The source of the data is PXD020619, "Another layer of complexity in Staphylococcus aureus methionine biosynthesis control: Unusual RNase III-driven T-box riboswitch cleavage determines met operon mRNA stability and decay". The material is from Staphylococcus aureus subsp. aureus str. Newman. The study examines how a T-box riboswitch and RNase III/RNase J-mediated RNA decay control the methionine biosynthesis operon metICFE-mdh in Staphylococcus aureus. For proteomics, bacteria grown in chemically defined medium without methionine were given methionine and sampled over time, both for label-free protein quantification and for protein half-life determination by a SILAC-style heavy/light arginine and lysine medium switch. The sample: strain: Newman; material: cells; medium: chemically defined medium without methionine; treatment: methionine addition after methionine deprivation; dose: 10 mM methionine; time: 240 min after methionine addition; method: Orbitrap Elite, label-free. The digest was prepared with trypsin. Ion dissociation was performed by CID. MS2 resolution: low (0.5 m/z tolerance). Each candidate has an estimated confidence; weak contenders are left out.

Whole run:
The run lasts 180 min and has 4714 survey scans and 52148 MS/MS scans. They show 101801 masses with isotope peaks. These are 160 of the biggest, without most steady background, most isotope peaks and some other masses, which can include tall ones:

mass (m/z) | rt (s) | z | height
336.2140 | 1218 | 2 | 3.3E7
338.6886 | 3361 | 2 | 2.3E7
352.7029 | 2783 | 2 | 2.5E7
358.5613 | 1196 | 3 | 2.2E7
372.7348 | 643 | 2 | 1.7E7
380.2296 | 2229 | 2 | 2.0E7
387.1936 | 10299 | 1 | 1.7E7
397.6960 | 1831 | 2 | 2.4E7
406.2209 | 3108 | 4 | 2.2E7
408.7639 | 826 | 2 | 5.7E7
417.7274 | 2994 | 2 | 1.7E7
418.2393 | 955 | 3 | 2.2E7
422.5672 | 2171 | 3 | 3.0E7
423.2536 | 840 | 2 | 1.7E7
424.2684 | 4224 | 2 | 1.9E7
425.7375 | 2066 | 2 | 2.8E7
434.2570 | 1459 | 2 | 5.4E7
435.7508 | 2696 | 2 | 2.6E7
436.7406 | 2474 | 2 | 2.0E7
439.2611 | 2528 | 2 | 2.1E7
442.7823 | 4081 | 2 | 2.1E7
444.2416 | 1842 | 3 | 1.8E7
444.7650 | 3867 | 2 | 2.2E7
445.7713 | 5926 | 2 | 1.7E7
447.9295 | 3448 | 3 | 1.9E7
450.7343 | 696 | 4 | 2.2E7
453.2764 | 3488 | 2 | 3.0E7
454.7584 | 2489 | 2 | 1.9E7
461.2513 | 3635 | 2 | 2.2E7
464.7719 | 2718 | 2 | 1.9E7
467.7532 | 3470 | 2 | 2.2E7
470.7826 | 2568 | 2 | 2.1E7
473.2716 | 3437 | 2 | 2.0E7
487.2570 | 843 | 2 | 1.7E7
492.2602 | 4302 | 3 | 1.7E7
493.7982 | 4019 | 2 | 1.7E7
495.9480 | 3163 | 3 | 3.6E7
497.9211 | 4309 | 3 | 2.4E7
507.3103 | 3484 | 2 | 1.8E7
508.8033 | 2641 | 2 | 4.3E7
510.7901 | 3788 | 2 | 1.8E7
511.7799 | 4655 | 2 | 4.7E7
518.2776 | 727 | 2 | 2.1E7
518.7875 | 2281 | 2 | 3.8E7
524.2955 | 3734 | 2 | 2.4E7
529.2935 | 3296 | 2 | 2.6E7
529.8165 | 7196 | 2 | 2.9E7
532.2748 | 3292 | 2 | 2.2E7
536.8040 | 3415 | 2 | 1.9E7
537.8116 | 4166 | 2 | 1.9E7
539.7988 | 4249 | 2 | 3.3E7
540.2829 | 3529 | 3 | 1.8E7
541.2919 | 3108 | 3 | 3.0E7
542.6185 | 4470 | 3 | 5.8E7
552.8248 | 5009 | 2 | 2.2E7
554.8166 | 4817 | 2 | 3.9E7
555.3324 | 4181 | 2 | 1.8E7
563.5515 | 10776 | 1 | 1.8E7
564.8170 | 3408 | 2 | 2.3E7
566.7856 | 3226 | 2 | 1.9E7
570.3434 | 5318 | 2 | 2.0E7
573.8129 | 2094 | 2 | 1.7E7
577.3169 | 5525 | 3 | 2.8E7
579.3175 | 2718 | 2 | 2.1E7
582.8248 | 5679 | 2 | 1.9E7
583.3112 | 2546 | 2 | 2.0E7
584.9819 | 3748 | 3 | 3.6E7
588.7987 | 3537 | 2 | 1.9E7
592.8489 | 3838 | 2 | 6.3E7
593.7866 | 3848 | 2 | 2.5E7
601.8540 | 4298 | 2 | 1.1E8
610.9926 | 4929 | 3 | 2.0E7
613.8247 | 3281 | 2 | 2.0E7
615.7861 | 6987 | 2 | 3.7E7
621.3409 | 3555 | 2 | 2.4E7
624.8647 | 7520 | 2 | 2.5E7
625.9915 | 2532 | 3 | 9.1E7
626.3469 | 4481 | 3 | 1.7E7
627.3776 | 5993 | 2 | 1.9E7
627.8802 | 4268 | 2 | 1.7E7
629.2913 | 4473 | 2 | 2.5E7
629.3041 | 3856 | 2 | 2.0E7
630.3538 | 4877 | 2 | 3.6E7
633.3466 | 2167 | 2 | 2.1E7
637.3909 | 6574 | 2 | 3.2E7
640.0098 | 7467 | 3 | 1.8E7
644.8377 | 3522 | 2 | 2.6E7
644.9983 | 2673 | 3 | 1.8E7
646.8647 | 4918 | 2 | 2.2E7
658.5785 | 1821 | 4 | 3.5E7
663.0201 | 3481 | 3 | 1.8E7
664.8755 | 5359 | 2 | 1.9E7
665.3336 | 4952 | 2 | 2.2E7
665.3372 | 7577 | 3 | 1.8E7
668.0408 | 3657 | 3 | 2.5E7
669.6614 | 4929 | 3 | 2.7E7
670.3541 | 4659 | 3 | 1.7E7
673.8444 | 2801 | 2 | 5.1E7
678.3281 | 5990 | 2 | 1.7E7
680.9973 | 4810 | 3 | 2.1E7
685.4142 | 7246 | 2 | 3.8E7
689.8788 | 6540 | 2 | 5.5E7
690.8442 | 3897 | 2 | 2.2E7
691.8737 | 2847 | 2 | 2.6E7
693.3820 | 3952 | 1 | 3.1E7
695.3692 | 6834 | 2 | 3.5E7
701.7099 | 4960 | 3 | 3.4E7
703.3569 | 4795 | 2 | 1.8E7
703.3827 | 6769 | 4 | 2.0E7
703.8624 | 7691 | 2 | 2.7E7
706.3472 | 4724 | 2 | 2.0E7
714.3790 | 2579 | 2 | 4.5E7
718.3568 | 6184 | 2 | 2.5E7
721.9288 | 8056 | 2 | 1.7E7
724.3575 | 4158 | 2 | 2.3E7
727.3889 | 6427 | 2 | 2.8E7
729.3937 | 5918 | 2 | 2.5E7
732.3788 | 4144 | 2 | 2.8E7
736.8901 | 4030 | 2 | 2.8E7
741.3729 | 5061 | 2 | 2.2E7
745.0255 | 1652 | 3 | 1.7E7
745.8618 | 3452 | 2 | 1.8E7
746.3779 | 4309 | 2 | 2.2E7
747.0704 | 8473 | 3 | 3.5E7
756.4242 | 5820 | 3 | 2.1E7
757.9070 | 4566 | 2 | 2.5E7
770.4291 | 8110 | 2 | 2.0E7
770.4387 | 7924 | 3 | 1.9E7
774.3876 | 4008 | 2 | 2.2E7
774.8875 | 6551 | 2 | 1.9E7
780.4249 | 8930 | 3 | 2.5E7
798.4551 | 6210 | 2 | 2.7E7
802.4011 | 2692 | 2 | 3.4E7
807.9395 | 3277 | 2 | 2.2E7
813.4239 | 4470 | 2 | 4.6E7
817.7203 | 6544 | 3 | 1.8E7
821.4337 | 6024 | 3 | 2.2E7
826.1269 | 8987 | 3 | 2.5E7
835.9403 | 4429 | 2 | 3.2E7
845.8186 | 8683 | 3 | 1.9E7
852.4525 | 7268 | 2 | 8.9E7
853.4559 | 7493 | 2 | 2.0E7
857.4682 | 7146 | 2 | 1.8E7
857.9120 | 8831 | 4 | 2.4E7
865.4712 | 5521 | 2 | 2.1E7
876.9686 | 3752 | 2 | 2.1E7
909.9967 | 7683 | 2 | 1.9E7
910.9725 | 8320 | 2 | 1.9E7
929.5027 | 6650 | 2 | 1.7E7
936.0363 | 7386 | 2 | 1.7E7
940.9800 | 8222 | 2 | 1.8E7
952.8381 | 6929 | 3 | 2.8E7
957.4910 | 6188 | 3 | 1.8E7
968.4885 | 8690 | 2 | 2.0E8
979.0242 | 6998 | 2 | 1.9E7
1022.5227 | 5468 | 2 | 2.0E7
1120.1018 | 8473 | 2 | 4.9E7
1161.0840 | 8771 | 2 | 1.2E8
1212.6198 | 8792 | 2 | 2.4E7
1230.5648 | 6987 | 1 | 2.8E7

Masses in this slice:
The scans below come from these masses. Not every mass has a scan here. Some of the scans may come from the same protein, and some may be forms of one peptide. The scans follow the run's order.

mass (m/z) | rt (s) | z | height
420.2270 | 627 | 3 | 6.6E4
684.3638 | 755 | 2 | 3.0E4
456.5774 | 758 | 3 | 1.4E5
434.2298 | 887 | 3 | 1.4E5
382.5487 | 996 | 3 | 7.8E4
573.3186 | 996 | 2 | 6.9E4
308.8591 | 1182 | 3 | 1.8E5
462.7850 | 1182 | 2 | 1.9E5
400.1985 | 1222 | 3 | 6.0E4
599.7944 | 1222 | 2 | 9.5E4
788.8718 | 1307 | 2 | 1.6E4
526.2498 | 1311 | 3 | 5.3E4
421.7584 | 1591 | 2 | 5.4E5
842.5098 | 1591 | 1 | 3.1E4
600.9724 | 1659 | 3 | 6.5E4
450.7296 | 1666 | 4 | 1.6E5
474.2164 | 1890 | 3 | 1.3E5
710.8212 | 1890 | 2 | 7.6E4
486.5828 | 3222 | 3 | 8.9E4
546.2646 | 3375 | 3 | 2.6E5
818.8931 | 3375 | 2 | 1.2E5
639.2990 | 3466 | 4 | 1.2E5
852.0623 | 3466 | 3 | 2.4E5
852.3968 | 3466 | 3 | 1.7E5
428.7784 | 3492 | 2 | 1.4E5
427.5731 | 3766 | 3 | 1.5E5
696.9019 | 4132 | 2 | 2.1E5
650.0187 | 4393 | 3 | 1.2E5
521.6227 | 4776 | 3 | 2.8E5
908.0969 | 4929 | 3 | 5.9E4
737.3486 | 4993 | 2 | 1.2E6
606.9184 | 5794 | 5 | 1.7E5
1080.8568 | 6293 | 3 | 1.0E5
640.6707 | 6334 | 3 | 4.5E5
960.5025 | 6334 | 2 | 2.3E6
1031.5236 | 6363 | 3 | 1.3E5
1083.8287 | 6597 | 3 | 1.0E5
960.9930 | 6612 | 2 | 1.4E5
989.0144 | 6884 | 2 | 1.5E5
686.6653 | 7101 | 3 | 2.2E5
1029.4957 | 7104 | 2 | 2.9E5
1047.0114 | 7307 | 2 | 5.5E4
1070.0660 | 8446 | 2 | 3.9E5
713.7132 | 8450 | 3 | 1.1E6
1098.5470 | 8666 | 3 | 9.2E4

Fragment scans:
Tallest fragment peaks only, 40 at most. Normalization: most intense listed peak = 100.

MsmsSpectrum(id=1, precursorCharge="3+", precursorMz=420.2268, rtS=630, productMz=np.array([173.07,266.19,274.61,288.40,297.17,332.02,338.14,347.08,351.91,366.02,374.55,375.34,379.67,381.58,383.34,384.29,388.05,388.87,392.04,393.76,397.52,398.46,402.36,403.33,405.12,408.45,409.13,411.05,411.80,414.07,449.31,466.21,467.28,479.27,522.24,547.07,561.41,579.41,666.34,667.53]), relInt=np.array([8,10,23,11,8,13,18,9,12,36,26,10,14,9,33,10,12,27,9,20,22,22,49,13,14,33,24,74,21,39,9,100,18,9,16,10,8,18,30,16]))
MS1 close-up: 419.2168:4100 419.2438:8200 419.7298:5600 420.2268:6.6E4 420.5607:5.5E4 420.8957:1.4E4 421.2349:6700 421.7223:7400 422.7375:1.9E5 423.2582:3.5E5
Ions assigned: b_2 at 266.19, b_5(2+) at 297.17, y_2 at 338.14, b_7(2+) at 397.52, y_3 at 466.21, y_3+i at 467.28, b_4 at 479.27, y_4 at 579.41, y_5 at 666.34, y_5+i at 667.53
Interpretation: HKNVNSIQYR, secure
From: NAD kinase (nadK, A6QFL7)

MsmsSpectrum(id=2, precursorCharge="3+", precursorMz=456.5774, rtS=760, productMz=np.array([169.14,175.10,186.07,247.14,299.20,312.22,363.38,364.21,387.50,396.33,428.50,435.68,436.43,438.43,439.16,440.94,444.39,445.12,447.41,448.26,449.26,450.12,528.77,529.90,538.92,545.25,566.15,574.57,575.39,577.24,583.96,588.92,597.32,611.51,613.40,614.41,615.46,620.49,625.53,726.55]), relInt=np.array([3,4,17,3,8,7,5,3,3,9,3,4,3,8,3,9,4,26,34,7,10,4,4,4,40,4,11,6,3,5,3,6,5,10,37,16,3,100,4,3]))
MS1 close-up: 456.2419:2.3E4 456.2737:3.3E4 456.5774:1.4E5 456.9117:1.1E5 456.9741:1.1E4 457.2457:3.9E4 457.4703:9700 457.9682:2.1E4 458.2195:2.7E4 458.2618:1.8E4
Ions assigned: y_1 at 175.10, y_2 at 312.22, y_6(2+) or b_7(2+) at 396.33, y_3 at 449.26, b_9(2+) at 528.77, y_9(2+) at 538.92, b_10(2+) at 597.32, y_10-H2O(2+) at 611.51, y_10(2+) at 620.49
Interpretation: KYGVELTQHHR, secure
From: DNA polymerase III PolC-type (polC, A6QGG4)

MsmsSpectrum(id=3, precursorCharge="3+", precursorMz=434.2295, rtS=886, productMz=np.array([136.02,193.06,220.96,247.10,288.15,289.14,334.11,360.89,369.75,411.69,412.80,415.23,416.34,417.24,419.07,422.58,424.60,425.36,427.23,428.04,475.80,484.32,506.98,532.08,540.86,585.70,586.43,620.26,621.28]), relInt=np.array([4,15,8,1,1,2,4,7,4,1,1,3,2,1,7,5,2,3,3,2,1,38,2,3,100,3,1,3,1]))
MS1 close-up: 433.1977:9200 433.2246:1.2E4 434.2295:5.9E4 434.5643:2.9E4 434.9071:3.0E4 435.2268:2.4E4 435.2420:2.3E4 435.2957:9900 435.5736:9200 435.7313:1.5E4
Ions assigned: immonium Y at 136.02, a_2 at 193.06, b_2 or y_3(2+) at 220.96, b_3 at 334.11, y_6(2+) at 369.75, y_7(2+) at 427.23, y_8(2+) at 484.32, y_9(2+) at 540.86
Interpretation: GYLNDQGIHKR, probable
From: DNA polymerase III PolC-type (polC, A6QGG4)

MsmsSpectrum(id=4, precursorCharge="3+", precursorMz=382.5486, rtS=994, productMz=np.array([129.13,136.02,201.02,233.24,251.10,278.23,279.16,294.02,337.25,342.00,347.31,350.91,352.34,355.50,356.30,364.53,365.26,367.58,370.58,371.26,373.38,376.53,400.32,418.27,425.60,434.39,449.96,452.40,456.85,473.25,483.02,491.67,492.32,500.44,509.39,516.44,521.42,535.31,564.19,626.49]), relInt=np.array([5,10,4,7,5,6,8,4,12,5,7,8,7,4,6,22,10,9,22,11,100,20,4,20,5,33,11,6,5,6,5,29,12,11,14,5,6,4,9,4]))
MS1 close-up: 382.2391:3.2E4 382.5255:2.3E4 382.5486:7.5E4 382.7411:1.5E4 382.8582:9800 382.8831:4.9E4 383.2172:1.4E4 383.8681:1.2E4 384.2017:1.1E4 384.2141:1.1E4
Ions assigned: y_1-H2O at 129.13, immonium Y at 136.02, a_2 at 251.10, y_5(2+) at 278.23, b_2 at 279.16, y_3 at 347.31, y_7(2+) at 370.58, y_4 at 418.27, y_8(2+) at 434.39, b_8(2+) at 456.85, b_9(2+) at 500.44, y_6 at 626.49
Interpretation: YDKLAHALSK, secure
From: Hydrolase (NWMN_1210, A0A0H3KG67)

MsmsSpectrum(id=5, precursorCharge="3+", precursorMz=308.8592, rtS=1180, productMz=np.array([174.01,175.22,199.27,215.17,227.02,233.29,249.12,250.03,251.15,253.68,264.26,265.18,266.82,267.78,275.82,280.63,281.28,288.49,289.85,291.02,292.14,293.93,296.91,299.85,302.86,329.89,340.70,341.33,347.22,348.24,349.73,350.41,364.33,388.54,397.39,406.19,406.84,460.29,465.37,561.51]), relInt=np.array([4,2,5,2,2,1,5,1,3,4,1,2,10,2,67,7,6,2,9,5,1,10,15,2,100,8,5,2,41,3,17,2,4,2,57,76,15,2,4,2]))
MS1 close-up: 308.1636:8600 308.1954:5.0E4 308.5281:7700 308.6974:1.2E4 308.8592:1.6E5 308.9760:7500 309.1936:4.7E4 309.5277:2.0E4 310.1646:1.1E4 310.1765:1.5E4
Ions assigned: a_2 at 199.27, b_5(2+) at 289.85, parent-H2O(3+) at 302.86, y_3 at 347.22, y_6(2+) at 349.73, b_3 at 364.33, y_7-H2O(2+) at 397.39, y_7(2+) at 406.19, b_4 at 465.37, y_5 at 561.51
Interpretation: LLHTIATR, secure
From: Uncharacterized protein (NWMN_2223, A0A0H3KA32)

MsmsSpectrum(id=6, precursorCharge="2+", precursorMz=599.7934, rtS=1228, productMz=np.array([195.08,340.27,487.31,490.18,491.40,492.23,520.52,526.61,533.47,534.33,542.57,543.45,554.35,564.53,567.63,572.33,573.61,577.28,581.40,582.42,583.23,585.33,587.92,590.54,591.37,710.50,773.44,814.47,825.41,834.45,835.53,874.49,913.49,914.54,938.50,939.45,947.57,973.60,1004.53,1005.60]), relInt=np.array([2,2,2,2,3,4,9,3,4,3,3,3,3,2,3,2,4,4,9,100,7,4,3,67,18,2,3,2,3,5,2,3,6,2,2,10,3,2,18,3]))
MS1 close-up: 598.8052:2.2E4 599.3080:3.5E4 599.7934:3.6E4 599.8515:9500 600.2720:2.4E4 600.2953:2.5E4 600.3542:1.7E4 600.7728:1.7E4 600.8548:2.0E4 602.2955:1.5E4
Ions assigned: b_2 at 195.08, y_4 at 492.23, parent-H2O(2+) at 590.54, y_7 at 834.45, y_7+i at 835.53, y_8 at 947.57, y_9 at 1004.53, y_9+i at 1005.60
Interpretation: GHGINIDESTR, probable
From: Hydrolase (NWMN_1210, A0A0H3KG67)

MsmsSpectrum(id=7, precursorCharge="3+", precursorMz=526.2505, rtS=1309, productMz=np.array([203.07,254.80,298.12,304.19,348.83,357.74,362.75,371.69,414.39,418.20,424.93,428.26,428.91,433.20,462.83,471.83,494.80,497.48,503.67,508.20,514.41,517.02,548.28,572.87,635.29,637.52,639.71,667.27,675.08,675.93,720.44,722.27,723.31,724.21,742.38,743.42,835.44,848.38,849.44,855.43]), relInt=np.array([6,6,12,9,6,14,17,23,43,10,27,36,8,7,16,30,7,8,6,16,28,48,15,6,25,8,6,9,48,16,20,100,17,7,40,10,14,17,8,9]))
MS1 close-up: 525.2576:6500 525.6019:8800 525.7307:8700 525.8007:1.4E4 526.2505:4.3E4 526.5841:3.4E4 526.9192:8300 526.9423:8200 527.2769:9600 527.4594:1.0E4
Ions assigned: b_4(2+) at 254.80, b_5(2+) at 298.12, y_2 at 304.19, b_6-H2O(2+) at 362.75, b_6(2+) at 371.69, y_7(2+) at 418.20, b_7(2+) at 428.26, y_3 at 433.20, b_8(2+) at 471.83, b_4 at 508.20, y_4 at 548.28, b_10(2+) at 572.87, y_5 at 635.29, b_11(2+) at 637.52, y_6 at 722.27, y_6+i at 723.31, b_6 at 742.38, b_6+i at 743.42, y_7 at 835.44, b_7 at 855.43
Interpretation: RVHDSFISSDEER, secure
From: NAD kinase (nadK, A6QFL7)

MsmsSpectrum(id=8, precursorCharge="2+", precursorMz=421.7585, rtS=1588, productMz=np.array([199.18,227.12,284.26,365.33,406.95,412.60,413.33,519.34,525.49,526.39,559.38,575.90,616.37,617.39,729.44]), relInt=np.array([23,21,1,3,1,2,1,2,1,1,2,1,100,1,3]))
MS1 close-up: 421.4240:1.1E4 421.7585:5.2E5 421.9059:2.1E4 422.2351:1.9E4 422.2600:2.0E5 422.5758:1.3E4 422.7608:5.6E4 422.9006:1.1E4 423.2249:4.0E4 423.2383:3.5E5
Ions assigned: a_2 at 199.18, b_2 at 227.12, b_3 at 284.26, y_8(2+) at 365.33, parent-H2O(2+) at 412.60, y_7 at 616.37, y_7+i at 617.39, y_8 at 729.44
Interpretation: IIGGGQLGK, secure
From: N5-carboxyaminoimidazole ribonucleotide synthase (purK, Q99V32)

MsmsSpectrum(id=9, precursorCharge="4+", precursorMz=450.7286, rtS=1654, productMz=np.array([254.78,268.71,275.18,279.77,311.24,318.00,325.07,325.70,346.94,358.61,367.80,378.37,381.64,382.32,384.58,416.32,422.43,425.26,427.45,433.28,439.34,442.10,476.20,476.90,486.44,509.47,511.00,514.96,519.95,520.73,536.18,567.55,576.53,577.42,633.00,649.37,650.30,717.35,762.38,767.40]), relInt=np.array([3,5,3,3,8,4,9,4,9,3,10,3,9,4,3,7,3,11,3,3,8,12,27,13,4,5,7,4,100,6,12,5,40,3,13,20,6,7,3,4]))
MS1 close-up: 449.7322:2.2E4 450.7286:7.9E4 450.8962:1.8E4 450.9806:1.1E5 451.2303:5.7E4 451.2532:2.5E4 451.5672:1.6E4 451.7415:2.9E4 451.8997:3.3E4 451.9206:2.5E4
Ions assigned: b_2 at 275.18, b_5(2+) at 325.07, y_9(3+) at 346.94, b_6(2+) at 381.64, b_7(2+) at 425.26, y_8(2+) at 476.20, y_9(2+) at 519.95, b_4 at 536.18, y_10(2+) at 576.53, y_11(2+) at 633.00, b_5 at 649.37, b_5+i at 650.30, b_6 at 762.38
Interpretation: HHTC[Carbamidomethyl]LISPVNHDTIR, secure
From: NAD kinase (nadK, A6QFL7)

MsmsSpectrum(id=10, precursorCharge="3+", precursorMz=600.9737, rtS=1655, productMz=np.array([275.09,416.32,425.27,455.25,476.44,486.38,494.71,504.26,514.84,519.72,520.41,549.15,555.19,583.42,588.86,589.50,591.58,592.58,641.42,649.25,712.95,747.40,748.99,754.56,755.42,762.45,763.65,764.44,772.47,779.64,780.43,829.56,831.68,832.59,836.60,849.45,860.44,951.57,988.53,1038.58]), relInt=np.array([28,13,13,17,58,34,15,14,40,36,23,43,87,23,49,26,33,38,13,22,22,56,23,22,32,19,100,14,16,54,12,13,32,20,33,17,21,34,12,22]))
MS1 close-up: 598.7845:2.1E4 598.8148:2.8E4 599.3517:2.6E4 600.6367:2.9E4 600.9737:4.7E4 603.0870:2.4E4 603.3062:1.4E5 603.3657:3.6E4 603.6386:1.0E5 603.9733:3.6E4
Ions assigned: b_2 at 275.09, b_7-H2O(2+) or y_11-H2O(3+) at 416.32, b_7(2+) at 425.27, y_8(2+) at 476.44, y_4 at 504.26, y_9(2+) at 519.72, y_14(3+) at 555.19, y_5 at 641.42, b_5 at 649.25, y_12(2+) at 712.95, y_13-H2O(2+) at 754.56, y_6 at 755.42, b_6 at 762.45, y_13(2+) at 763.65, b_7 at 849.45, y_8 at 951.57, y_9 at 1038.58
Interpretation: HHTC[Carbamidomethyl]LISPVNHDTIR via the M+1 peak, secure
From: NAD kinase (nadK, A6QFL7)

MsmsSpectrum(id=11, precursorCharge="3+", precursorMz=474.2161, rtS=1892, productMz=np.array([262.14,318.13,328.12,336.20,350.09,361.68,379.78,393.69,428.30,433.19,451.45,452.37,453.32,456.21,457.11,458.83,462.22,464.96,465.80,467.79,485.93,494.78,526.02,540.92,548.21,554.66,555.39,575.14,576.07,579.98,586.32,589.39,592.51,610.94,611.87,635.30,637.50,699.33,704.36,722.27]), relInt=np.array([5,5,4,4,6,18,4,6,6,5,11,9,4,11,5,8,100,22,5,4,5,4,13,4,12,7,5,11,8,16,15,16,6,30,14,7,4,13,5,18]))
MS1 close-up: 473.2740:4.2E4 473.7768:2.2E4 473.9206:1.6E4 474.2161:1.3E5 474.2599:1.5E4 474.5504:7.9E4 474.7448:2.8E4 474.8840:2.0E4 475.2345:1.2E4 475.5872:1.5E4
Against scan 7, the neutral mass is about 156.10 Da lighter. The peaks in common include that scan's y_3, y_4, y_5 and y_6. Moved by the same mass, divided by the ion's charge: scan 7's b_6 to 586.32 (b_5 here), b_7 to 699.33 (b_6 here), b_8(2+) to 393.69 (b_7(2+) here), b_10(2+) to 494.78 (b_9(2+) here).
Ions assigned: y_5(2+) at 318.13, y_6(2+) at 361.68, b_7(2+) at 393.69, y_3 at 433.19, b_9(2+) at 494.78, y_4 at 548.21, b_5 at 586.32, y_5 at 635.30, b_6 at 699.33, y_6 at 722.27
Interpretation: VHDSFISSDEER, secure
From: NAD kinase (nadK, A6QFL7)

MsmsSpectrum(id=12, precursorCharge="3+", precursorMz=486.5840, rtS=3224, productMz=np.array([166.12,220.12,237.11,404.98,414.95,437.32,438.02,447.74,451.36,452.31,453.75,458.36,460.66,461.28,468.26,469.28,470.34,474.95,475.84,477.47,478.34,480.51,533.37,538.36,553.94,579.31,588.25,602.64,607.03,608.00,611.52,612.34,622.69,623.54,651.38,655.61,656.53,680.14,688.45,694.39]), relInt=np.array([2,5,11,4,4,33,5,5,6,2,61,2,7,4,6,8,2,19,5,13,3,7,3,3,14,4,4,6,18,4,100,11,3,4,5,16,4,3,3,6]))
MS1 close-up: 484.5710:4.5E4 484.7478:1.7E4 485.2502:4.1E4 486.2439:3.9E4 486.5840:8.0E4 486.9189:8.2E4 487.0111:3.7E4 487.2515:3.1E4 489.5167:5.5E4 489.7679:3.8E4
Ions assigned: b_2 at 237.11, y_3 at 451.36, y_3+i at 452.31, y_11(3+) at 453.75, b_5 at 538.36, y_9(2+) at 553.94, y_4 at 579.31, y_10(2+) at 611.52, b_6 at 651.38, y_5 at 694.39
Interpretation: VHN[Deamidated]GEIIDKFER, probable
From: DNA polymerase III PolC-type (polC, A6QGG4)

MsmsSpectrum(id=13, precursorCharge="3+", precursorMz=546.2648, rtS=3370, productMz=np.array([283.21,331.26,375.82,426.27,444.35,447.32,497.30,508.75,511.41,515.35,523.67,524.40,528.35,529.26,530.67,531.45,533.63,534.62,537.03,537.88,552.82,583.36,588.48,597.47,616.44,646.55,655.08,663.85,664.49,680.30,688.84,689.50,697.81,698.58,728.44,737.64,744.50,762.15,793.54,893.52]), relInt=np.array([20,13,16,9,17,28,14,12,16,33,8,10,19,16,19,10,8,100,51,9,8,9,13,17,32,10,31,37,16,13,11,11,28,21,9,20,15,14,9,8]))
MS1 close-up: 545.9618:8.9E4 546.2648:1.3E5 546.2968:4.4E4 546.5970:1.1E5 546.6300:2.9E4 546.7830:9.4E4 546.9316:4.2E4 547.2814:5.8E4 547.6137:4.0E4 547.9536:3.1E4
Ions assigned: a_2 at 283.21, y_3 at 331.26, y_4 at 444.35, b_7(2+) at 447.32, b_8(2+) at 511.41, y_5 at 515.35, b_9-H2O(2+) at 552.82, b_10-H2O(2+) at 588.48, b_10(2+) at 597.47, y_6 at 616.44, y_12-H2O(2+) at 655.08, y_12(2+) at 663.85, y_13(2+) at 737.64, y_7 at 744.50, b_7 at 893.52
Interpretation: YFGHC[Carbamidomethyl]IDQTALSPK, secure
From: DNA polymerase III PolC-type (polC, A6QGG4)

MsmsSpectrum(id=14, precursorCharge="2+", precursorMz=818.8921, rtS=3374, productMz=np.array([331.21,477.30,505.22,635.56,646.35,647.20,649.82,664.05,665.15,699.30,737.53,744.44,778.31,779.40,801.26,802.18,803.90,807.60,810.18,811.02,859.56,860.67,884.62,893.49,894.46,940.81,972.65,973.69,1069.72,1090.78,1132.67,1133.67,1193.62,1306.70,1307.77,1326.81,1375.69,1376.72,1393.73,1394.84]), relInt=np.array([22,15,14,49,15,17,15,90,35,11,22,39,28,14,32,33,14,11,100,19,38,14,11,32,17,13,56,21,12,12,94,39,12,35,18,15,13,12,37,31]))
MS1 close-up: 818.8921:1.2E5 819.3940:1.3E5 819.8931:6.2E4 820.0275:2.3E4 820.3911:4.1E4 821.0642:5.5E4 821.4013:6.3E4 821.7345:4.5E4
The same neutral mass as scan 13, at another charge and at about the same time. Shared peaks include scan 13's b_7, y_3, y_7 and y_12(2+).
Ions assigned: y_3 at 331.21, a_4 at 477.30, b_4 at 505.22, y_11(2+) at 635.56, b_5-H2O at 647.20, y_12(2+) at 664.05, y_7 at 744.44, b_6 at 778.31, b_6+i at 779.40, parent-H2O(2+) at 810.18, y_8 at 859.56, y_8+i at 860.67, b_7 at 893.49, b_7+i at 894.46, y_9 at 972.65, y_9+i at 973.69, y_10 at 1132.67, y_10+i at 1133.67, b_10 at 1193.62, b_11 at 1306.70, b_11+i at 1307.77, y_12 at 1326.81, b_12-H2O at 1375.69, b_12 at 1393.73, b_12+i at 1394.84
Interpretation: YFGHC[Carbamidomethyl]IDQTALSPK, secure
From: DNA polymerase III PolC-type (polC, A6QGG4)

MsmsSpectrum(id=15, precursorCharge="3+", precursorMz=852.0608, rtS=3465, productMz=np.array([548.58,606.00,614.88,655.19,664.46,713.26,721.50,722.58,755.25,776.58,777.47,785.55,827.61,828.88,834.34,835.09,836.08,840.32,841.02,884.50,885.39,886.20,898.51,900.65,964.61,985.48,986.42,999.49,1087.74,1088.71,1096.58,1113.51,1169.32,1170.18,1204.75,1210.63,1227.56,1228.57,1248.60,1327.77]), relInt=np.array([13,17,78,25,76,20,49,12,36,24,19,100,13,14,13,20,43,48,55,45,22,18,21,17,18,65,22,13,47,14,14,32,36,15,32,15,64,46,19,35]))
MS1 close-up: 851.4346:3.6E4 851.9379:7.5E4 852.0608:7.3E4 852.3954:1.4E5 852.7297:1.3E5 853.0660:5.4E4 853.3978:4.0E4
Ions assigned: b_11-H2O(2+) at 606.00, b_11(2+) at 614.88, y_12(2+) or b_13(2+) at 721.50, y_6 at 755.25, b_14-H2O(2+) at 776.58, b_14(2+) or b_7 at 785.55, y_14(2+) at 828.88, b_15(2+) at 836.08, y_7 at 884.50, b_8 at 898.51, b_16(2+) at 900.65, b_17(2+) at 964.61, y_8 at 985.48, y_8+i at 986.42, b_9 at 999.49, b_19(2+) at 1087.74, b_10-NH3 or y_9-NH3 at 1096.58, y_9 or b_10 at 1113.51, b_20(2+) at 1169.32, b_21(2+) at 1204.75, y_10-NH3 or b_11-H2O at 1210.63, y_10 at 1227.56, b_12 at 1327.77
Interpretation: KMGHMTVLTNDVNQTEQDMYAK, secure
From: N5-carboxyaminoimidazole ribonucleotide synthase (purK, Q99V32)

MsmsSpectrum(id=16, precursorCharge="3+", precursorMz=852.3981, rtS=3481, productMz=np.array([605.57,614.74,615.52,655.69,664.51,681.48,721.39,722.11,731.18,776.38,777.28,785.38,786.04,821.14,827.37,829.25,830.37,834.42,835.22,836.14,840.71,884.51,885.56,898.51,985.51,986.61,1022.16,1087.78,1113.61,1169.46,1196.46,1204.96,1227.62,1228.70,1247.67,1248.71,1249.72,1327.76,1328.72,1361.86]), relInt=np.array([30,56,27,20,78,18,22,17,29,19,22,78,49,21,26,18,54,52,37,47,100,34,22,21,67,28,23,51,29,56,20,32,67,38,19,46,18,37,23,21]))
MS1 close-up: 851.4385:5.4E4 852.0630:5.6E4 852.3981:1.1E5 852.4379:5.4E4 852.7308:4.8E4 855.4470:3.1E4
Relative to scan 15, this peptide measures about 1.01 Da heavier. Shared peaks include scan 15's b_8, b_20(2+), b_21(2+), y_7, y_8, y_10 and y_14(2+).
Ions assigned: y_12(2+) at 721.39, b_13(2+) at 722.11, b_7 at 785.38, b_14(2+) at 786.04, b_15-H2O(2+) at 827.37, y_14(2+) at 829.25, y_7 at 884.51, y_7+i at 885.56, b_8 at 898.51, y_8 at 985.51, y_8+i at 986.61, y_9 at 1113.61, b_20(2+) at 1169.46, b_21(2+) at 1204.96, y_10 at 1227.62, y_10+i at 1228.70
Interpretation: KMGHMTVLTN[Deamidated]DVNQTEQDMYAK, uncertain; KMGHMTVLTNDVNQTEQDMYAK via the M+1 peak, outside chance
The extra dalton could be deamidation or an isotope peak.
From: N5-carboxyaminoimidazole ribonucleotide synthase (purK, Q99V32)

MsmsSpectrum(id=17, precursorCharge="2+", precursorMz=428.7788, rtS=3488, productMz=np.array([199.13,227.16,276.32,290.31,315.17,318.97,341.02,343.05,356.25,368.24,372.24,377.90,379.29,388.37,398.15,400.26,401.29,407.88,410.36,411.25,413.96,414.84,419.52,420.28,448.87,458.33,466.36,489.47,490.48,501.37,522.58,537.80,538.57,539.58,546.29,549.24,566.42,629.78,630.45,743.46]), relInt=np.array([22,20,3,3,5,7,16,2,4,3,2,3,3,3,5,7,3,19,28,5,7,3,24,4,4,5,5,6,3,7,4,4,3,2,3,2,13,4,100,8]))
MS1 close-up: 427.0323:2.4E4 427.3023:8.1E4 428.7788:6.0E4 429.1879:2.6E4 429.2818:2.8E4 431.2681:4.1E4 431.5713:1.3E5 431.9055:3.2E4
Ions assigned: a_2 at 199.13, b_2 at 227.16, b_3 at 356.25, y_7(2+) at 372.24, y_4 at 388.37, parent-H2O(2+) at 419.52, y_5 at 501.37, y_6 at 630.45, y_7 at 743.46
Interpretation: IIELAAVK, secure
From: DNA polymerase III PolC-type (polC, A6QGG4)

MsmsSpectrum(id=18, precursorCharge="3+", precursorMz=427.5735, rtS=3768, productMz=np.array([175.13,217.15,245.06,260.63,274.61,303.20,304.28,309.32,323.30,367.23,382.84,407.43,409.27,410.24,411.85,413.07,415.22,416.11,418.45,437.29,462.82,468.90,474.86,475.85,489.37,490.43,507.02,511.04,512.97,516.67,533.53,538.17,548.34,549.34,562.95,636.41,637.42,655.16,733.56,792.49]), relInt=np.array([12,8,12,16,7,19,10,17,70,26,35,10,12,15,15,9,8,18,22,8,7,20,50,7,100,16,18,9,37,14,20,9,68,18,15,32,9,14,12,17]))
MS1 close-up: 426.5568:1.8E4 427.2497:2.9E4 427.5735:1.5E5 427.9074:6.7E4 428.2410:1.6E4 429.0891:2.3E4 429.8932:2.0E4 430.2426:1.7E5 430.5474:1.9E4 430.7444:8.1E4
Ions assigned: y_1 at 175.13, b_4(2+) at 274.61, y_2 at 303.20, b_5(2+) at 323.30, y_5(2+) at 367.23, y_3 at 489.37, y_3+i at 490.43, b_4 at 548.34, b_4+i at 549.34, y_4 at 636.41, y_4+i at 637.42, y_5 at 733.56, b_6 at 792.49
Interpretation: FRPFPFWKR, secure
From: NAD kinase (nadK, A6QFL7)

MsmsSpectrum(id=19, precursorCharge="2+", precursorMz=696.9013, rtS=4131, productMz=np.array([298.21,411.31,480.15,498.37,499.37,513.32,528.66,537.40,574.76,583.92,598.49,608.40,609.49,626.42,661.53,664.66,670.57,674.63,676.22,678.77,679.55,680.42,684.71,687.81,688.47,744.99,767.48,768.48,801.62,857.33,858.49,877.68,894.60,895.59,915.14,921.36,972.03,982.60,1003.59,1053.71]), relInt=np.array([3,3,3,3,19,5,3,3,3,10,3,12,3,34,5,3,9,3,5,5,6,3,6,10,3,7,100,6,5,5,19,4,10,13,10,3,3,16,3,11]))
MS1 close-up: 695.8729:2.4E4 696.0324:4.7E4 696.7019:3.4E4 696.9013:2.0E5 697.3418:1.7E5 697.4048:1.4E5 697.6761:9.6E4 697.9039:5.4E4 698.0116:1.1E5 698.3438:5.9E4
Ions assigned: b_4 at 411.31, b_5 at 498.37, y_4 at 499.37, y_11(2+) at 583.92, a_6 at 598.49, b_6-H2O at 608.40, b_6 at 626.42, y_6 at 670.57, parent-H2O(2+) at 687.81, y_7 at 767.48, y_7+i at 768.48, b_9 at 894.60, y_8 at 895.59, y_9 at 982.60, y_10 at 1053.71
Interpretation: ILIASQPGNPLNR, secure
From: DNA polymerase III PolC-type (polC, A6QGG4)

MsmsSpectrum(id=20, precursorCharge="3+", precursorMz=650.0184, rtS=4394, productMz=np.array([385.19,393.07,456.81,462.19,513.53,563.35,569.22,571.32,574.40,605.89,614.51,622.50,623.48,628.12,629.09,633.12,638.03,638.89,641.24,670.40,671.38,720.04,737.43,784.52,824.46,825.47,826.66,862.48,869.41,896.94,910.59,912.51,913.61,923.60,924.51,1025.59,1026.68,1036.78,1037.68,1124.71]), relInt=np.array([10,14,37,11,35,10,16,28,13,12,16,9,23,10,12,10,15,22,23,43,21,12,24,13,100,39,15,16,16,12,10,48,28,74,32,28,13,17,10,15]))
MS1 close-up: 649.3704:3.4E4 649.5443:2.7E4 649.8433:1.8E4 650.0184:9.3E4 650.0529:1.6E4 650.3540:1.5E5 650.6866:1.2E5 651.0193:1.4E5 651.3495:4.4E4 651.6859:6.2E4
Ions assigned: b_3 at 385.19, b_7(2+) at 456.81, y_8(2+) at 462.19, b_8(2+) at 513.53, b_4 at 571.32, y_5 at 623.48, b_5 at 670.40, b_5+i at 671.38, y_6 at 737.43, b_6 at 784.52, y_7 at 824.46, y_7+i at 825.47, y_15(2+) at 896.94, b_7 at 912.51, b_7+i at 913.61, y_8 at 923.60, y_8+i at 924.51, b_8 at 1025.59, b_8+i at 1026.68, b_9 at 1124.71
Interpretation: RVEWVNQLVSNSFNKK, secure
From: Hydrolase (NWMN_1210, A0A0H3KG67)

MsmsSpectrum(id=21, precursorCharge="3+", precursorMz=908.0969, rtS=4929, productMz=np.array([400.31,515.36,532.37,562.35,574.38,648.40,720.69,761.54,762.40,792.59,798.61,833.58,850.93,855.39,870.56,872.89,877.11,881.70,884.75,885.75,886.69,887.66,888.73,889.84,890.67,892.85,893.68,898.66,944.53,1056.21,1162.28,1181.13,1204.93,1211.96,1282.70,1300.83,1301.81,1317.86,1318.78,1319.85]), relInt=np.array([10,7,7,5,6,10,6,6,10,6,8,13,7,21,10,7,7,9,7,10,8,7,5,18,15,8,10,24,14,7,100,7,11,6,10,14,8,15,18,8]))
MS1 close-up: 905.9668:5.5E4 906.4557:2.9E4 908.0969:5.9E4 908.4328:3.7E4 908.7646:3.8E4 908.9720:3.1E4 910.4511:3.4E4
Ions assigned: b_4 at 400.31, y_22(3+) at 850.93, y_15(2+) at 885.75, b_16(2+) at 889.84, y_8 at 944.53, y_18(2+) at 1056.21, y_20(2+) at 1162.28, y_21(2+) at 1211.96
Interpretation: GDKVPDIDLNFSGEYQPNAHNYTK, probable
From: DNA polymerase III PolC-type (polC, A6QGG4)

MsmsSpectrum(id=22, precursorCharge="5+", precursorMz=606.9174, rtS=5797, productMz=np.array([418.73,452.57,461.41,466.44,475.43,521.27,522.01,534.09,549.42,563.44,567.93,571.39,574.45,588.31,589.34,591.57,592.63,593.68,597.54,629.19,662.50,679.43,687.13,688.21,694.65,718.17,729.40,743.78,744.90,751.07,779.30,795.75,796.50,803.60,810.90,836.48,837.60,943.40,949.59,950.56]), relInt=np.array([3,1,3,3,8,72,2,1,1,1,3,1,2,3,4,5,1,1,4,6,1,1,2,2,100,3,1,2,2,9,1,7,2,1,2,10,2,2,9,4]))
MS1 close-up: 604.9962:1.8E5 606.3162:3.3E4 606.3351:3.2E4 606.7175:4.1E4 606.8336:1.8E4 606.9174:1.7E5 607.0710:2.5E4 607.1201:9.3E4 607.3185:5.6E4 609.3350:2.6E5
Ions assigned: b_9(2+) at 418.73, b_10(2+) at 475.43, b_6-H2O at 589.34, y_17(3+) at 629.19, y_19(3+) at 694.65, y_21(3+) at 751.07, b_9 at 836.48, b_9+i at 837.60, b_10 at 949.59, b_10+i at 950.56
Interpretation: LIHAGDTAGIPVIATGNAHYLFEHDGIAR via the M+1 peak, uncertain; LIHAGDTAGIPVIATGN[Deamidated]AHYLFEHDGIAR, outside chance
The extra dalton could be deamidation or an isotope peak.
From: DNA polymerase III PolC-type (polC, A6QGG4)

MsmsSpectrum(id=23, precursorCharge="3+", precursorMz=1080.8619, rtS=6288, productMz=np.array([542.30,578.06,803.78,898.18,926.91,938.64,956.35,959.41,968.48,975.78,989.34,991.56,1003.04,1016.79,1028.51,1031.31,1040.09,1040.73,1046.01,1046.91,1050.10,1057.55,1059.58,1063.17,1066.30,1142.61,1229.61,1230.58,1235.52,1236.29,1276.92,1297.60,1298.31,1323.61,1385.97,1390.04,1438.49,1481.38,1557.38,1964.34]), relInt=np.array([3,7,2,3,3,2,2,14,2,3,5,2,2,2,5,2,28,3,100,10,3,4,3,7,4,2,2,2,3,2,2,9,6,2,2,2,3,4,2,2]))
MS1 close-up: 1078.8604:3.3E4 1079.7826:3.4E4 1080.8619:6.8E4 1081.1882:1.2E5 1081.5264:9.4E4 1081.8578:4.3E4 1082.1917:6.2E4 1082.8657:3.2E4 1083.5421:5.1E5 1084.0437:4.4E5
Ions assigned: none
Interpretation: no reliable match

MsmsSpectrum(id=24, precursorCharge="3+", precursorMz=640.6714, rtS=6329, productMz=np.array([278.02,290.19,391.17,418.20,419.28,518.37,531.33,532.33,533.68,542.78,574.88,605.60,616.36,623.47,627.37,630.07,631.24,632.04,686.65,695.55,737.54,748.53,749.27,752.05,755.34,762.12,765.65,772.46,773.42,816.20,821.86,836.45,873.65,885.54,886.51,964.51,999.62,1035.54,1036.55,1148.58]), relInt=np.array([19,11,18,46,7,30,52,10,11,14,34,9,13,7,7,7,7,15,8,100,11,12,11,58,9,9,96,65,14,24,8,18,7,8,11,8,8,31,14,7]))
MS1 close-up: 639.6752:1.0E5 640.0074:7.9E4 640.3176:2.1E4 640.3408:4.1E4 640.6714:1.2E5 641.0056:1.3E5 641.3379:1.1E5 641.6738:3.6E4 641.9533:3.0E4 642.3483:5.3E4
Ions assigned: b_2 at 278.02, y_2 at 290.19, b_3 at 391.17, y_3 at 418.20, y_3+i at 419.28, b_9(2+) at 518.37, y_4 at 531.33, y_4+i at 532.33, y_9(2+) at 542.78, b_10(2+) at 574.88, b_5 at 616.36, y_5-NH3 at 627.37, b_11-H2O(2+) at 630.07, b_12-H2O(2+) at 686.65, b_12(2+) at 695.55, b_13(2+) at 752.05, y_6-NH3 at 755.34, y_13(2+) at 765.65, y_6 at 772.46, y_6+i at 773.42, b_14(2+) at 816.20, y_14(2+) at 821.86, b_7 at 836.45, b_15(2+) at 873.65, y_7 at 885.54, b_8 at 964.51, b_9 at 1035.54, b_9+i at 1036.55, b_10 at 1148.58
Interpretation: YNIPQGYQAIQLLQDR, secure
From: N5-carboxyaminoimidazole ribonucleotide synthase (purK, Q99V32)

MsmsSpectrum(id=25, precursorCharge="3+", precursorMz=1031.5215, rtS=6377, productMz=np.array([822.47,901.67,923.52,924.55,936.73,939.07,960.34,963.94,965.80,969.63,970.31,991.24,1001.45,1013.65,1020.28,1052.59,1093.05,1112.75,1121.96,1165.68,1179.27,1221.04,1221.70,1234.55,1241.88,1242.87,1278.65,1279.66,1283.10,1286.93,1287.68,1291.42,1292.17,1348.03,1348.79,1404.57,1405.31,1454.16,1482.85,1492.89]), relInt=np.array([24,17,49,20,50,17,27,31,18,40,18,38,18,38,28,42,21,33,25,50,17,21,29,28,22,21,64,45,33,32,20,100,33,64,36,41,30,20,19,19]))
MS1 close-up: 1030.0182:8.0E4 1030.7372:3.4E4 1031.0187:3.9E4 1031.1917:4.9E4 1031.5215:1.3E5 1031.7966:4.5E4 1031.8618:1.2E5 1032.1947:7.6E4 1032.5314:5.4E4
Ions assigned: y_7 at 822.47, y_8 at 923.52, y_8+i at 924.55, y_25(3+) at 970.31, y_17(2+) at 991.24, y_9 at 1052.59, y_19(2+) or b_10 at 1112.75, y_10 at 1165.68, y_21(2+) at 1234.55, y_11 at 1278.65, y_11+i at 1279.66, y_23(2+) at 1348.03, y_24(2+) at 1404.57, y_25(2+) at 1454.16, b_13 at 1482.85
Interpretation: GQVLINN[Deamidated]EKDLQEGFKLIETSEC[Carbamidomethyl]VAEK, uncertain; GQVLIN[Deamidated]NEKDLQEGFKLIETSEC[Carbamidomethyl]VAEK, outside chance; GQVLINNEKDLQ[Deamidated]EGFKLIETSEC[Carbamidomethyl]VAEK, outside chance
From: N5-carboxyaminoimidazole ribonucleotide synthase (purK, Q99V32)

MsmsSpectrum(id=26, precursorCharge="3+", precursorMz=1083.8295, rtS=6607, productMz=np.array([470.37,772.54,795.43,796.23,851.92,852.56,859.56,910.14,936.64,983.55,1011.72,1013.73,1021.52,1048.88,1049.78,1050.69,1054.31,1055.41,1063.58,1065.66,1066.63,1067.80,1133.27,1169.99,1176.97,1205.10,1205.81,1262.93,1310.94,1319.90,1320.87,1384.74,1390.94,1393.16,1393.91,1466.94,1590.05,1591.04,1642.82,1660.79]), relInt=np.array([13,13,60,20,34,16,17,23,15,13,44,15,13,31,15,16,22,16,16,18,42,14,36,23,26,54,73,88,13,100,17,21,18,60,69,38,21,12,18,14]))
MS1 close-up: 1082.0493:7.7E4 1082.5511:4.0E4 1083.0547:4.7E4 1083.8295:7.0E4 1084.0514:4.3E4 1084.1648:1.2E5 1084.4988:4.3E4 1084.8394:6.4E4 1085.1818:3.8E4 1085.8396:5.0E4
Ions assigned: y_4 at 470.37, y_14(2+) at 795.43, y_15(2+) at 851.92, y_8 at 859.56, y_18(2+) at 1011.72, y_28(3+) at 1021.52, y_21(2+) at 1133.27, y_22(2+) at 1176.97, y_23(2+) at 1205.10, y_24(2+) at 1262.93, y_25(2+) at 1319.90, b_26(2+) at 1390.94, y_26(2+) at 1393.16, y_27(2+) at 1466.94, b_16 at 1660.79
Interpretation: TSEFFNDGSVGSGFDLPDKTC[Carbamidomethyl]ETC[Carbamidomethyl]GAPLIK, probable
From: DNA polymerase III PolC-type (polC, A6QGG4)

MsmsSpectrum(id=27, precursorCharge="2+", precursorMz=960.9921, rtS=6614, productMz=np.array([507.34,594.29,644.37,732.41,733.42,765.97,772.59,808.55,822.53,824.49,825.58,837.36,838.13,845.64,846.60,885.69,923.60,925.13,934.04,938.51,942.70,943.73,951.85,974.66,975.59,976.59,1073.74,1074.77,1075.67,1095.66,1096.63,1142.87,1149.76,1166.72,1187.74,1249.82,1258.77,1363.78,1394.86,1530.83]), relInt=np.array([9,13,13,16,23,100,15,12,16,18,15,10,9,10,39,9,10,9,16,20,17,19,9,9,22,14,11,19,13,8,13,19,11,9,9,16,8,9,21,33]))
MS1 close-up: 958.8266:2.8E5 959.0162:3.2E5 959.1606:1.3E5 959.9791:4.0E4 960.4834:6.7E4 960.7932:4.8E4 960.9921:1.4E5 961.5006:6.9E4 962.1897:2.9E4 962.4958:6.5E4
Against scan 24, the neutral mass is about 0.98 Da heavier. The peaks in common include scan 24's y_6, y_7 and y_13(2+).
Ions assigned: y_5 at 644.37, y_13(2+) at 765.97, y_6 at 772.59, y_14(2+) at 822.53, b_7 at 837.36, y_7 at 885.69, y_8-H2O at 938.51, parent-H2O(2+) at 951.85, b_10 at 1149.76, y_13 at 1530.83
Interpretation: YNIPQ[Deamidated]GYQAIQLLQDR, favoured; YNIPQGYQ[Deamidated]AIQLLQDR, outside chance
Same sequence; the site is what is uncertain.
From: N5-carboxyaminoimidazole ribonucleotide synthase (purK, Q99V32), if the peptide is right

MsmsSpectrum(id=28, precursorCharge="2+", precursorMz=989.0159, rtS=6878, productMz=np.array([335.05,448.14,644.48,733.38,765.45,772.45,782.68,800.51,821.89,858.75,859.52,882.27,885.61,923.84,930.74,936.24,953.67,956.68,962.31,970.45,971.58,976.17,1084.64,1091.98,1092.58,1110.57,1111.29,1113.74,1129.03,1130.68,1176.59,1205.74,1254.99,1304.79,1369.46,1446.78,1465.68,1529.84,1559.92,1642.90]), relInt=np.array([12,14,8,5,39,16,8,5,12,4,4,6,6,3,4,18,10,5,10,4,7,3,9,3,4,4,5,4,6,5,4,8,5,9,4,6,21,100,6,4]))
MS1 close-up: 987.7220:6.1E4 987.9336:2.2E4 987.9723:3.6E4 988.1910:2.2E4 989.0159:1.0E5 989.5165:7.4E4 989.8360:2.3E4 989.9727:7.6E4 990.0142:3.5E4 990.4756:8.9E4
Compared with scan 24, the neutral mass is about 57.02 Da heavier. Recurring here: scan 24's y_6, y_7, y_13(2+) and y_14(2+). Moved by the same mass: scan 24's b_2 to 335.05, b_3 to 448.14, b_9 to 1092.58, b_10 to 1205.74.
Ions assigned: b_2 at 335.05, b_3 at 448.14, y_5 at 644.48, y_13(2+) at 765.45, y_6 at 772.45, y_14(2+) at 821.89, y_7 at 885.61, y_8 at 956.68, y_9 at 1084.64, b_9 at 1092.58, b_10 at 1205.74, y_11 at 1304.79, b_12 at 1446.78, y_13 at 1529.84, b_13 at 1559.92, y_14 at 1642.90
Interpretation: [Carbamidomethyl]-YNIPQGYQAIQLLQDR, favoured
From: N5-carboxyaminoimidazole ribonucleotide synthase (purK, Q99V32), if the peptide is right

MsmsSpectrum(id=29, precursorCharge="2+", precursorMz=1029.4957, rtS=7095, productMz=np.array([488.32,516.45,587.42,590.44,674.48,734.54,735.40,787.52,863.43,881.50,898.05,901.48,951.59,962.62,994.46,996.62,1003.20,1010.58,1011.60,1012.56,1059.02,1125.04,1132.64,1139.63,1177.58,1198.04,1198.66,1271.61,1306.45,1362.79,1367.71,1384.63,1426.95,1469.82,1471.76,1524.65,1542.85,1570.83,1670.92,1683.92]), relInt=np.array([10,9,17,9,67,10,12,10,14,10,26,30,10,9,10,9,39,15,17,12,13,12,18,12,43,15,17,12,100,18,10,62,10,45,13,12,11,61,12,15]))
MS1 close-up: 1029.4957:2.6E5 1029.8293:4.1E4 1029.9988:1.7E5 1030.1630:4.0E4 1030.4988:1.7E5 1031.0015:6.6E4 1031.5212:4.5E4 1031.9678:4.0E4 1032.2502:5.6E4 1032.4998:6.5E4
Ions assigned: b_4 at 488.32, y_4 at 516.45, y_5 at 587.42, y_6 at 674.48, y_12(2+) or b_6-NH3 at 735.40, y_7 at 787.52, b_7-H2O at 863.43, b_7 at 881.50, y_8 at 901.48, b_8-H2O at 1010.58, b_9-H2O at 1139.63, y_10 at 1177.58, b_10 at 1271.61, b_11-NH3 at 1367.71, b_11 at 1384.63, y_12 at 1469.82, b_12 at 1471.76, b_13-H2O at 1524.65, b_13 at 1542.85, y_13 at 1570.83, b_14 at 1670.92, y_14 at 1683.92
Interpretation: C[Carbamidomethyl]DVITYEFENISAQQLK, secure
From: N5-carboxyaminoimidazole ribonucleotide synthase (purK, Q99V32)

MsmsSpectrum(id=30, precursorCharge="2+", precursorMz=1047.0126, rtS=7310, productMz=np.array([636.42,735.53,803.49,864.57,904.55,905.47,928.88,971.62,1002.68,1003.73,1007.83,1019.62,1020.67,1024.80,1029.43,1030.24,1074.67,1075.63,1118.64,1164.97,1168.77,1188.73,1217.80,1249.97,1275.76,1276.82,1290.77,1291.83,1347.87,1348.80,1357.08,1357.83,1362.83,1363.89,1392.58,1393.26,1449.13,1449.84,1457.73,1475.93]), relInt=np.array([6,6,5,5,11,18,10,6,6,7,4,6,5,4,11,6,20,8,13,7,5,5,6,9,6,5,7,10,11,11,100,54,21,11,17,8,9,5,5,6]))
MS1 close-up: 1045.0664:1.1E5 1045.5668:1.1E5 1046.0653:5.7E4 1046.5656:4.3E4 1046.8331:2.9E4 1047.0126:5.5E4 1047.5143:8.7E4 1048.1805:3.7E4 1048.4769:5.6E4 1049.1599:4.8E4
Ions assigned: y_5 at 636.42, y_6 at 735.53, y_7 at 864.57, b_8 at 905.47, b_9 at 1019.62, b_9+i at 1020.67, y_9 at 1074.67, y_9+i at 1075.63, y_10 at 1188.73, y_11 at 1275.76, y_11+i at 1276.82, y_12 at 1362.83, y_12+i at 1363.89, b_13 at 1457.73, y_13 at 1475.93
Interpretation: TQSDWISSNPIEVDNFIK, probable
From: Hydrolase (NWMN_1210, A0A0H3KG67)

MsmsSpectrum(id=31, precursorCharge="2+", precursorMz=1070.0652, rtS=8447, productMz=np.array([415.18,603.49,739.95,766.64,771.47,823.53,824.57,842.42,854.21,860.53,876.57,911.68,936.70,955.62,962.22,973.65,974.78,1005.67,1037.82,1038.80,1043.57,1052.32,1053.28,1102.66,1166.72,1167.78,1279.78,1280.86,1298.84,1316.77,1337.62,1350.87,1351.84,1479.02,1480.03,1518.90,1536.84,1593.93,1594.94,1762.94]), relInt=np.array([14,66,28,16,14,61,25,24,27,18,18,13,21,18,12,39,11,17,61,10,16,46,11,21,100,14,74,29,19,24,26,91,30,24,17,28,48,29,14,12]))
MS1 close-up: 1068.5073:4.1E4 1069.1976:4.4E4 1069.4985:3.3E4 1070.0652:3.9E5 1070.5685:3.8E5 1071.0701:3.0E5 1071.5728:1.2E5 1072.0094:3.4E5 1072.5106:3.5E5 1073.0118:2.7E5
Ions assigned: b_4-H2O at 415.18, y_5 at 603.49, y_13(2+) at 739.95, y_6 at 766.64, b_7-H2O at 771.47, y_7 at 823.53, y_7+i at 824.57, b_8-H2O at 842.42, y_15(2+) at 854.21, b_8 at 860.53, y_16(2+) at 911.68, y_8 at 936.70, b_9-H2O at 955.62, y_17(2+) at 962.22, b_9 at 973.65, b_9+i at 974.78, y_18(2+) at 1005.67, y_9 at 1037.82, y_9+i at 1038.80, b_10 at 1102.66, y_10 at 1166.72, y_10+i at 1167.78, y_11 at 1279.78, y_11+i at 1280.86, b_12-H2O at 1298.84, b_12 at 1316.77, y_12 at 1350.87, y_12+i at 1351.84, y_13 at 1479.02, y_13+i at 1480.03, b_14-H2O at 1518.90, b_14 at 1536.84, y_14 at 1593.93, y_14+i at 1594.94, b_16-H2O at 1762.94
Interpretation: ESTDIDKAIETLGYPFIVK, secure
From: N5-carboxyaminoimidazole ribonucleotide synthase (purK, Q99V32)

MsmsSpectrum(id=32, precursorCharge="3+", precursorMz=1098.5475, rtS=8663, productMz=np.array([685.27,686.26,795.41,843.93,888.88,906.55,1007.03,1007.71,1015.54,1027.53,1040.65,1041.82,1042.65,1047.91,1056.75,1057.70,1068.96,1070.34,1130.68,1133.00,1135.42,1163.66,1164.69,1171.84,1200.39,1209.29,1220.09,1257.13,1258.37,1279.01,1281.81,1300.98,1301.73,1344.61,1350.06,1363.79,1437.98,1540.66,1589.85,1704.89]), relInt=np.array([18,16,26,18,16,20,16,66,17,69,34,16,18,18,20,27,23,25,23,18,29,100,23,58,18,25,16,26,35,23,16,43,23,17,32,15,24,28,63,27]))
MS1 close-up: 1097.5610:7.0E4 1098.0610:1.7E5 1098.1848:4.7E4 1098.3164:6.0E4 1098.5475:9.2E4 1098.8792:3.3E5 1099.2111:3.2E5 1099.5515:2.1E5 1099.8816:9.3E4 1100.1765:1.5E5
Ions assigned: y_14(2+) at 795.41, b_15-H2O(2+) at 843.93, y_7 at 906.55, y_8 at 1007.71, y_27(3+) at 1027.53, y_10 at 1163.66, y_10+i at 1164.69, y_12 at 1363.79, b_26(2+) at 1437.98, y_27(2+) at 1540.66, y_14 at 1589.85, b_15 at 1704.89
Interpretation: TIPVDDKEVMQIFSTPESLGVTEDEILC[Carbamidomethyl]K, probable
From: DNA polymerase III PolC-type (polC, A6QGG4)

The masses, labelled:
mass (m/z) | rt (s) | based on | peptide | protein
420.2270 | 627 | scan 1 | HKNVNSIQYR | nadK
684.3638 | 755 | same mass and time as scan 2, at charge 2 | KYGVELTQHHR | polC
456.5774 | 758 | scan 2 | KYGVELTQHHR | polC
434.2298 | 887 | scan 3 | GYLNDQGIHKR | polC
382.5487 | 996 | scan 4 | YDKLAHALSK | Hydrolase (A0A0H3KG67)
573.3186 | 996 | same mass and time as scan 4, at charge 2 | YDKLAHALSK | Hydrolase (A0A0H3KG67)
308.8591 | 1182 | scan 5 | LLHTIATR | Uncharacterized protein (A0A0H3KA32)
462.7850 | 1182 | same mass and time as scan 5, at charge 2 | LLHTIATR | Uncharacterized protein (A0A0H3KA32)
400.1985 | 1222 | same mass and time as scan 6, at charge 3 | GHGINIDESTR | Hydrolase (A0A0H3KG67)
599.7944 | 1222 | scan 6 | GHGINIDESTR | Hydrolase (A0A0H3KG67)
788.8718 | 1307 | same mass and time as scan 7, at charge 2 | RVHDSFISSDEER | nadK
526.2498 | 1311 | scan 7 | RVHDSFISSDEER | nadK
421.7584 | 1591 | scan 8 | IIGGGQLGK | purK
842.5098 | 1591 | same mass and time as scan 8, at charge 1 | IIGGGQLGK | purK
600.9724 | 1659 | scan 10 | HHTC[Carbamidomethyl]LISPVNHDTIR via the M+1 peak | nadK
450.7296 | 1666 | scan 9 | HHTC[Carbamidomethyl]LISPVNHDTIR | nadK
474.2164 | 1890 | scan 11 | VHDSFISSDEER | nadK
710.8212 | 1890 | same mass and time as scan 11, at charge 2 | VHDSFISSDEER | nadK
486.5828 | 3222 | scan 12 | VHN[Deamidated]GEIIDKFER | polC
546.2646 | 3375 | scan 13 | YFGHC[Carbamidomethyl]IDQTALSPK | polC
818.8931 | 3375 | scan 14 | YFGHC[Carbamidomethyl]IDQTALSPK | polC
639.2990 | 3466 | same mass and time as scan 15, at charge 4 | KMGHMTVLTNDVNQTEQDMYAK | purK
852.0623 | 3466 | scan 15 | KMGHMTVLTNDVNQTEQDMYAK | purK
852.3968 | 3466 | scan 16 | KMGHMTVLTN[Deamidated]DVNQTEQDMYAK (uncertain) | purK
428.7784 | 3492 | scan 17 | IIELAAVK | polC
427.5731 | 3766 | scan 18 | FRPFPFWKR | nadK
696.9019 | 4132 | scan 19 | ILIASQPGNPLNR | polC
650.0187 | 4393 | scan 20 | RVEWVNQLVSNSFNKK | Hydrolase (A0A0H3KG67)
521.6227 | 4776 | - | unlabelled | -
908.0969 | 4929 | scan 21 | GDKVPDIDLNFSGEYQPNAHNYTK | polC
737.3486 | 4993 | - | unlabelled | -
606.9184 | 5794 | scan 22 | LIHAGDTAGIPVIATGNAHYLFEHDGIAR via the M+1 peak (uncertain) | polC
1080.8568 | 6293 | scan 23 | unlabelled | -
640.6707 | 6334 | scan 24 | YNIPQGYQAIQLLQDR | purK
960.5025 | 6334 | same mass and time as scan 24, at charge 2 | YNIPQGYQAIQLLQDR | purK
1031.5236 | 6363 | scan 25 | GQVLINN[Deamidated]EKDLQEGFKLIETSEC[Carbamidomethyl]VAEK (uncertain) | purK
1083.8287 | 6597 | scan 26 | TSEFFNDGSVGSGFDLPDKTC[Carbamidomethyl]ETC[Carbamidomethyl]GAPLIK | polC
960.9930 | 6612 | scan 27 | YNIPQ[Deamidated]GYQAIQLLQDR (uncertain) | purK, if the peptide is right
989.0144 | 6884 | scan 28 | [Carbamidomethyl]-YNIPQGYQAIQLLQDR (uncertain) | purK, if the peptide is right
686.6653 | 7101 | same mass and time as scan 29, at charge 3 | C[Carbamidomethyl]DVITYEFENISAQQLK | purK
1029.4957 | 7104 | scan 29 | C[Carbamidomethyl]DVITYEFENISAQQLK | purK
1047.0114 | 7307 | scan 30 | TQSDWISSNPIEVDNFIK | Hydrolase (A0A0H3KG67)
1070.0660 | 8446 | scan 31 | ESTDIDKAIETLGYPFIVK | purK
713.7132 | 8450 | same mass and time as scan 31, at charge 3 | ESTDIDKAIETLGYPFIVK | purK
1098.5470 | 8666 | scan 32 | TIPVDDKEVMQIFSTPESLGVTEDEILC[Carbamidomethyl]K | polC

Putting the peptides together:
- Scans 1, 7, 9, 10, 11 and 18: 5 peptides of NAD kinase (nadK, A6QFL7). These scans cover residues 205-219, 229-238 and 249-269 of its 269 residues.
- Scans 2, 3, 12, 13, 14, 17, 19, 21, 22, 26 and 32: 10 peptides of DNA polymerase III PolC-type (polC, A6QGG4). These scans cover residues 95-108, 439-458, 556-566, 720-748, 750-762, 916-945, 960-983, 1011-1021 and 1113-1141 of its 1438 residues.
- Scans 4, 6, 20 and 30: 4 peptides of Hydrolase (NWMN_1210, A0A0H3KG67). These scans cover residues 44-53, 65-75, 161-176 and 182-199 of its 304 residues.
- Scans 8, 15, 16, 24, 25, 29 and 31: 6 peptides of N5-carboxyaminoimidazole ribonucleotide synthase (purK, Q99V32). These scans cover residues 14-22, 71-87, 93-108, 130-148, 158-184 and 348-369 of its 374 residues. Scans 27 and 28 may belong here too.